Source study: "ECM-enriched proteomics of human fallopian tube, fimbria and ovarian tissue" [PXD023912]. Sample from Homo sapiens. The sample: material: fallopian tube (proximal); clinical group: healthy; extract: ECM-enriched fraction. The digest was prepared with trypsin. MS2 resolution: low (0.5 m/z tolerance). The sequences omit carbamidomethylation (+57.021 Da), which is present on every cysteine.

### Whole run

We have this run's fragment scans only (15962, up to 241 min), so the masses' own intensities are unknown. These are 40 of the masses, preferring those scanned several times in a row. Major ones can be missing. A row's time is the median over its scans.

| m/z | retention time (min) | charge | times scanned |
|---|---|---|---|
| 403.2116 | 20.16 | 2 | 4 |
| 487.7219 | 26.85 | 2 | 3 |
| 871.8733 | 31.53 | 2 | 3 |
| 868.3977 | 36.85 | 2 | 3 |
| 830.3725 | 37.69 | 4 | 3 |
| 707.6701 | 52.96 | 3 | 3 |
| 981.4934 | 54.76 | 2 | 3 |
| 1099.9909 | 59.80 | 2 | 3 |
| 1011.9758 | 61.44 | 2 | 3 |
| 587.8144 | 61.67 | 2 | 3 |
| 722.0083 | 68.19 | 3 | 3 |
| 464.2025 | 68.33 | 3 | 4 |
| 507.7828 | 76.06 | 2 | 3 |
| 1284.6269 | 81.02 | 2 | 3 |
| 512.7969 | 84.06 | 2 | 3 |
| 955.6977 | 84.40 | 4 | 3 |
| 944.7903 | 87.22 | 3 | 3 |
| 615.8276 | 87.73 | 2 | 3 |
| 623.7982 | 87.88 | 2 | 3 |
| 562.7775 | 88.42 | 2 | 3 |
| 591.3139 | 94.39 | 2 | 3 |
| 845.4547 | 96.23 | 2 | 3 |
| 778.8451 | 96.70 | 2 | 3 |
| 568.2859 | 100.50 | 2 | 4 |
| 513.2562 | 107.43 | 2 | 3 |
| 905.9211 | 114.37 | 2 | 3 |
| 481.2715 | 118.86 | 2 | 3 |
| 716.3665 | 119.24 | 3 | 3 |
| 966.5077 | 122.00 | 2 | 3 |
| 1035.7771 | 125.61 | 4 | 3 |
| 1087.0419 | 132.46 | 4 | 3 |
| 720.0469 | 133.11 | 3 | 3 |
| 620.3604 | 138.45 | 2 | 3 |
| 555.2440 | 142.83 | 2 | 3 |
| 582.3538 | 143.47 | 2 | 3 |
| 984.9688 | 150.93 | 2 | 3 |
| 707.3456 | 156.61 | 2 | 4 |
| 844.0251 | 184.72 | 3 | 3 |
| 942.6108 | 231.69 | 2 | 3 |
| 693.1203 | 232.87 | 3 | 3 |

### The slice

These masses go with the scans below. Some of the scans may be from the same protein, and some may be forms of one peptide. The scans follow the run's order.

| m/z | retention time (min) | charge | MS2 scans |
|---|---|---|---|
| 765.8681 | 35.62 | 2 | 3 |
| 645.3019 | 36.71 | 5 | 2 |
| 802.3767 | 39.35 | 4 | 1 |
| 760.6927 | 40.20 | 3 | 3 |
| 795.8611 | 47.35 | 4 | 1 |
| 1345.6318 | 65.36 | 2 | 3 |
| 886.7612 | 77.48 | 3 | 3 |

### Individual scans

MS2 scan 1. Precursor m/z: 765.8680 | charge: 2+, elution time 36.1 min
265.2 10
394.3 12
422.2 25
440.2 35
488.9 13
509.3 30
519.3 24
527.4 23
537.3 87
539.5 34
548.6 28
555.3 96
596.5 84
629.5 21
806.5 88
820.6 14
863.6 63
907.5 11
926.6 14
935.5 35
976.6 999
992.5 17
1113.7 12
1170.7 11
First choice: DGTSGHP(ox)GPIGPP(ox)GPR
Match probability: 65%
Protein: Collagen alpha-1(III) chain (COL3A1, P02461), if the peptide is right
Assigned peaks:
539.5 → y5
596.5 → y6
806.5 → y8
863.6 → y9
976.6 → y10
1113.7 → y11
1170.7 → y12
629.5 → y13 2+
555.3 → b6
935.5 → b10
992.5 → b11
537.3 → b6-H2O
527.4 → a6

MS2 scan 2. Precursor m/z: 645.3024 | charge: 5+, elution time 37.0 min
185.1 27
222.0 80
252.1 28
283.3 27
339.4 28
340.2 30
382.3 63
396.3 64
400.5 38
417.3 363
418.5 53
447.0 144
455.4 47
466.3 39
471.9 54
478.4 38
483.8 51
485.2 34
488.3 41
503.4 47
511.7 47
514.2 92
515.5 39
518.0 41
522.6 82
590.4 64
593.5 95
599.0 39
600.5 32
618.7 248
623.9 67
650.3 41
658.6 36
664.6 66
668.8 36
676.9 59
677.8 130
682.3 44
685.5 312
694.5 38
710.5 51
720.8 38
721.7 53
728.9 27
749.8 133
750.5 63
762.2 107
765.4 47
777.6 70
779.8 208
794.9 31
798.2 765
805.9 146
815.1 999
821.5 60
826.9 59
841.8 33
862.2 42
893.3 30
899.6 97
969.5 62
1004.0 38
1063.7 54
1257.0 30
First choice: DGSP(ox)GGKGDRGENGSP(ox)GAPGAP(ox)GHP(ox)GPP(ox)GPVGPAGK
Match probability: 30%
Protein: Collagen alpha-1(III) chain (COL3A1, P02461), if the peptide is right
Assigned peaks:
682.3 → y8
447.0 → y10 2+
685.5 → y15 2+
749.8 → y17 2+
798.2 → y18 2+
862.2 → y20 2+
779.8 → b17 2+
815.1 → b18 2+
618.7 → b21 3+
899.6 → b30 3+
805.9 → b18-H2O 2+

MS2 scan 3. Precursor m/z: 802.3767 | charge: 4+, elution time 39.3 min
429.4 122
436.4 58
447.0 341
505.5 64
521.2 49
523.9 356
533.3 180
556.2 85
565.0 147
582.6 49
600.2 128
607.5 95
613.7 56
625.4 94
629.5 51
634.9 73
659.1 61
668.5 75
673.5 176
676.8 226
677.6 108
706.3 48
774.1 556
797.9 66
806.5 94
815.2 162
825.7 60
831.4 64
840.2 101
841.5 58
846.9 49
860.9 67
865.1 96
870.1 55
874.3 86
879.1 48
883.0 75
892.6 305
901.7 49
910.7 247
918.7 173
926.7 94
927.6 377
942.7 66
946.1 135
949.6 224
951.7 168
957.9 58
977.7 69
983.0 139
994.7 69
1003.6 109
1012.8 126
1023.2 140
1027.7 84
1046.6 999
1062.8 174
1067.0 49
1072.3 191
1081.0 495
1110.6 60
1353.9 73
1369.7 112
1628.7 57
First choice: DGSP(ox)GGKGDRGENGSPGAP(ox)GAP(ox)GHPGPP(ox)GPVGPAGK
Match probability: 20%
Could also be: DGSP(ox)GGKGDRGENGSP(ox)GAPGAP(ox)GHPGPP(ox)GPVGPAGK (15%)
Positional isomers that this scan does not fully resolve.
Protein: Collagen alpha-1(III) chain (COL3A1, P02461), if the peptide is right
Assigned peaks for the first candidate:
429.4 → y5
625.4 → y7
892.6 → y10
447.0 → y10 2+
949.6 → y11
1046.6 → y12
523.9 → y12 2+
1353.9 → y15
556.2 → y19 3+
910.7 → y21 2+
865.1 → y29 3+
927.6 → b21 2+
1012.8 → b23 2+
1081.0 → b24 2+
1369.7 → b15-H2O
883.0 → b20-H2O 2+
918.7 → b21-H2O 2+
1003.6 → b23-H2O 2+
1072.3 → b24-H2O 2+
607.5 → y7-H2O or y21 3+

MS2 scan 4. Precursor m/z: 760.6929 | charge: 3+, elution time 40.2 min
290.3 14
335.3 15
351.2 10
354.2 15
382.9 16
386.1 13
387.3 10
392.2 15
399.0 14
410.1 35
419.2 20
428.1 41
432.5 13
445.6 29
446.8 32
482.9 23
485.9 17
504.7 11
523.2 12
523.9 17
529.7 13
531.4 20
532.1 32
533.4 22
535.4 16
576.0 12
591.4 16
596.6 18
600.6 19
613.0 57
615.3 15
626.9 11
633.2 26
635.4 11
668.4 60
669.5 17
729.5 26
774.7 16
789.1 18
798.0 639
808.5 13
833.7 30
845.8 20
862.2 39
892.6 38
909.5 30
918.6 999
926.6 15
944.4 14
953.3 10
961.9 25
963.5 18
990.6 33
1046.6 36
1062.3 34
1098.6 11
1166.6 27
First choice: GENGSP(ox)GAP(ox)GAP(ox)GHPGPP(ox)GPVGPAGK
Match probability: 15%
Could also be: GENGSP(ox)GAP(ox)GAPGHP(ox)GPP(ox)GPVGPAGK (10%); GENGSP(ox)GAPGAP(ox)GHP(ox)GPP(ox)GPVGPAGK (5%)
Positional isomers that this scan does not fully resolve.
Protein: Collagen alpha-1(III) chain (COL3A1, P02461), if the peptide is right
Assigned peaks for the first candidate:
892.6 → y10
446.8 → y10 2+
1046.6 → y12
798.0 → y18 2+
833.7 → y19 2+
862.2 → y20 2+
918.6 → y21 2+
961.9 → y22 2+
990.6 → y23 2+
1166.6 → y13-NH3
428.1 → b5-NH3

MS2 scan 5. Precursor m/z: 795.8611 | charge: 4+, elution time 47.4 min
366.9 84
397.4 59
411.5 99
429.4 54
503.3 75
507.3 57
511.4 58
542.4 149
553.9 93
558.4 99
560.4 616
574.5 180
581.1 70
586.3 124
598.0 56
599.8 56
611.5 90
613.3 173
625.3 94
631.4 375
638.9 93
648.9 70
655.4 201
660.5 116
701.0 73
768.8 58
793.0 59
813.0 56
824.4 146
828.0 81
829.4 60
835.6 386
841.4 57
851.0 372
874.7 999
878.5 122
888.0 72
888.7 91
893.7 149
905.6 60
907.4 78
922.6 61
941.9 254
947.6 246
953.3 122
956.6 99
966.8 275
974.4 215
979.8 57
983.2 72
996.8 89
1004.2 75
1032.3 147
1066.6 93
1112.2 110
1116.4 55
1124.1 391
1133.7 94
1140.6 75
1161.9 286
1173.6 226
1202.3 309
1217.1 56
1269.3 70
First choice: GPEGPP(ox)GKP(ox)GEDGEP(ox)GRNGNP(ox)GEVGFAGSP(ox)GAR
Match probability: 30%
Protein: Collagen alpha-2(V) chain (COL5A2, P05997), if the peptide is right
Assigned peaks:
503.3 → y5
560.4 → y6
631.4 → y7
835.6 → y9
947.6 → y29 3+
966.8 → y30 3+
974.4 → b20 2+
1124.1 → b23 2+
1173.6 → b24 2+
1202.3 → b25 2+
851.0 → b26 3+
874.7 → b27 3+
893.7 → b28 3+
542.4 → y6-H2O
613.3 → y7-H2O
878.5 → a10

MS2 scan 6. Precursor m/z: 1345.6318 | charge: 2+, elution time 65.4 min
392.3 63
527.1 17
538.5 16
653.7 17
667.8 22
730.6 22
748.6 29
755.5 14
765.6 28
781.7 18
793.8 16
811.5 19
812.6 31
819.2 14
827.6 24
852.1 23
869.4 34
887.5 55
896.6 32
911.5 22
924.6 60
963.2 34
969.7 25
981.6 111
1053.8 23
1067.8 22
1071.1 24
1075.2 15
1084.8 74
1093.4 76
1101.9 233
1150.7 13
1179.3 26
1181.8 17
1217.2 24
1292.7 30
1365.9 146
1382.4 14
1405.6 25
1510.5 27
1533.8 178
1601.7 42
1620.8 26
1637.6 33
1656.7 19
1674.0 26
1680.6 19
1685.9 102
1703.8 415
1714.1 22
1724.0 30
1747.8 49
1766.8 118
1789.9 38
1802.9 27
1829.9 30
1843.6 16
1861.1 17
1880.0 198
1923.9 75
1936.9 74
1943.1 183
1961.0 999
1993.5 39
First choice: GFP(ox)GNP(ox)GAP(ox)GSP(ox)GPAGQQGAIGSP(ox)GPAGPR
Match probability: 35%
Protein: Collagen alpha-1(III) chain (COL3A1, P02461), if the peptide is right
Assigned peaks:
811.5 → y9
924.6 → y10
1365.9 → y15
1533.8 → y17
1703.8 → y19
1961.0 → y22
1101.9 → y25 2+
1766.8 → b20
1880.0 → b21
1936.9 → b22
1685.9 → y19-H2O
1829.9 → y21-H2O
1943.1 → y22-H2O
1620.8 → b18-H2O

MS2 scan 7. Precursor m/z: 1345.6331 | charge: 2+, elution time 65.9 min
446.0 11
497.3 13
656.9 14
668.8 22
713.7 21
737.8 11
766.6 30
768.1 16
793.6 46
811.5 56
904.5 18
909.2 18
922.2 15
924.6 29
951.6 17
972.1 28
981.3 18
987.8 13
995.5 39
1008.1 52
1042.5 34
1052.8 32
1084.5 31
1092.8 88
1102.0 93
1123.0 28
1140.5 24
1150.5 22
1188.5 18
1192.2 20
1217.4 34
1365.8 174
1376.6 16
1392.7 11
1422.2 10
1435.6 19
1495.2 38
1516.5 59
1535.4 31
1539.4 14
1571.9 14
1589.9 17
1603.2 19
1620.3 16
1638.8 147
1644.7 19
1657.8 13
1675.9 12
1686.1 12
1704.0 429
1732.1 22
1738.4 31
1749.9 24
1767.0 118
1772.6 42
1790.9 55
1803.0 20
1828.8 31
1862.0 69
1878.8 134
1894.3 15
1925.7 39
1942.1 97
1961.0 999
First choice: GFP(ox)GNP(ox)GAP(ox)GSP(ox)GPAGQQGAIGSP(ox)GPAGPR
Match probability: 35%
Protein: Collagen alpha-1(III) chain (COL3A1, P02461), if the peptide is right
Assigned peaks:
497.3 → y5
811.5 → y9
924.6 → y10
995.5 → y11
1052.8 → y12
1365.8 → y15
1704.0 → y19
1790.9 → y20
1961.0 → y22
1102.0 → y25 2+
1638.8 → b18
1767.0 → b20
793.6 → y9-H2O
972.1 → y22-H2O 2+
1092.8 → y25-H2O 2+
1140.5 → b13-NH3
1749.9 → b20-NH3
1862.0 → b21-H2O

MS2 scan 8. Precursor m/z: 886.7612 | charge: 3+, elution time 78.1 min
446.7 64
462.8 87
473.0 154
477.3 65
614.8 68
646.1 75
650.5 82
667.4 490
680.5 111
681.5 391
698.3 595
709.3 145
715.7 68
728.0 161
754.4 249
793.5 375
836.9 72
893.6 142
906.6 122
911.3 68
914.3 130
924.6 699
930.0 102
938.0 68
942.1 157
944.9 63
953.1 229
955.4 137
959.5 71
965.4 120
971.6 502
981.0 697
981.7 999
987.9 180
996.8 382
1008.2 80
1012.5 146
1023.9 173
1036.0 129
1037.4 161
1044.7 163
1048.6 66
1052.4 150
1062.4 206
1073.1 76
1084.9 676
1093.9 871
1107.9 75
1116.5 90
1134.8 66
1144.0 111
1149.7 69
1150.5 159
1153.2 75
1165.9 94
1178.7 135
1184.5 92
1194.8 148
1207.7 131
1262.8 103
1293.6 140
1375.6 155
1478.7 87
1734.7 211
First choice: GFPGNPGAP(ox)GSP(ox)GPAGQQGAIGSP(ox)GPAGPR
Match probability: 30%
Protein: Collagen alpha-1(III) chain (COL3A1, P02461), if the peptide is right
Assigned peaks:
667.4 → y7
754.4 → y8
462.8 → y10 2+
1052.4 → y12
981.0 → y22 2+
1093.9 → y25 2+
1150.5 → y26 2+
698.3 → b8
955.4 → b11
1293.6 → b15
1478.7 → b17
1734.7 → b20
953.1 → b22 2+
996.8 → b23 2+
1165.9 → b27 2+
906.6 → y10-H2O
987.9 → b23-H2O 2+ or b23-NH3 2+

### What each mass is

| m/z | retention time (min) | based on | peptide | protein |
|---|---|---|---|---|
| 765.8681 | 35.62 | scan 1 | DGTSGHP(ox)GPIGPP(ox)GPR (uncertain) | COL3A1, if the peptide is right |
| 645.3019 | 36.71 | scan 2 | DGSP(ox)GGKGDRGENGSP(ox)GAPGAP(ox)GHP(ox)GPP(ox)GPVGPAGK (only a guess) | COL3A1, if the peptide is right |
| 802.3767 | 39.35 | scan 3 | DGSP(ox)GGKGDRGENGSPGAP(ox)GAP(ox)GHPGPP(ox)GPVGPAGK (only a guess) | COL3A1, if the peptide is right |
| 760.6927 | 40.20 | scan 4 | GENGSP(ox)GAP(ox)GAP(ox)GHPGPP(ox)GPVGPAGK (only a guess) | COL3A1, if the peptide is right |
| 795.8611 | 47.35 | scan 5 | GPEGPP(ox)GKP(ox)GEDGEP(ox)GRNGNP(ox)GEVGFAGSP(ox)GAR (only a guess) | COL5A2, if the peptide is right |
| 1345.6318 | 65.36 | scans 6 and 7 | GFP(ox)GNP(ox)GAP(ox)GSP(ox)GPAGQQGAIGSP(ox)GPAGPR (only a guess) | COL3A1, if the peptide is right |
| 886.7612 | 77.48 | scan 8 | GFPGNPGAP(ox)GSP(ox)GPAGQQGAIGSP(ox)GPAGPR (only a guess) | COL3A1, if the peptide is right |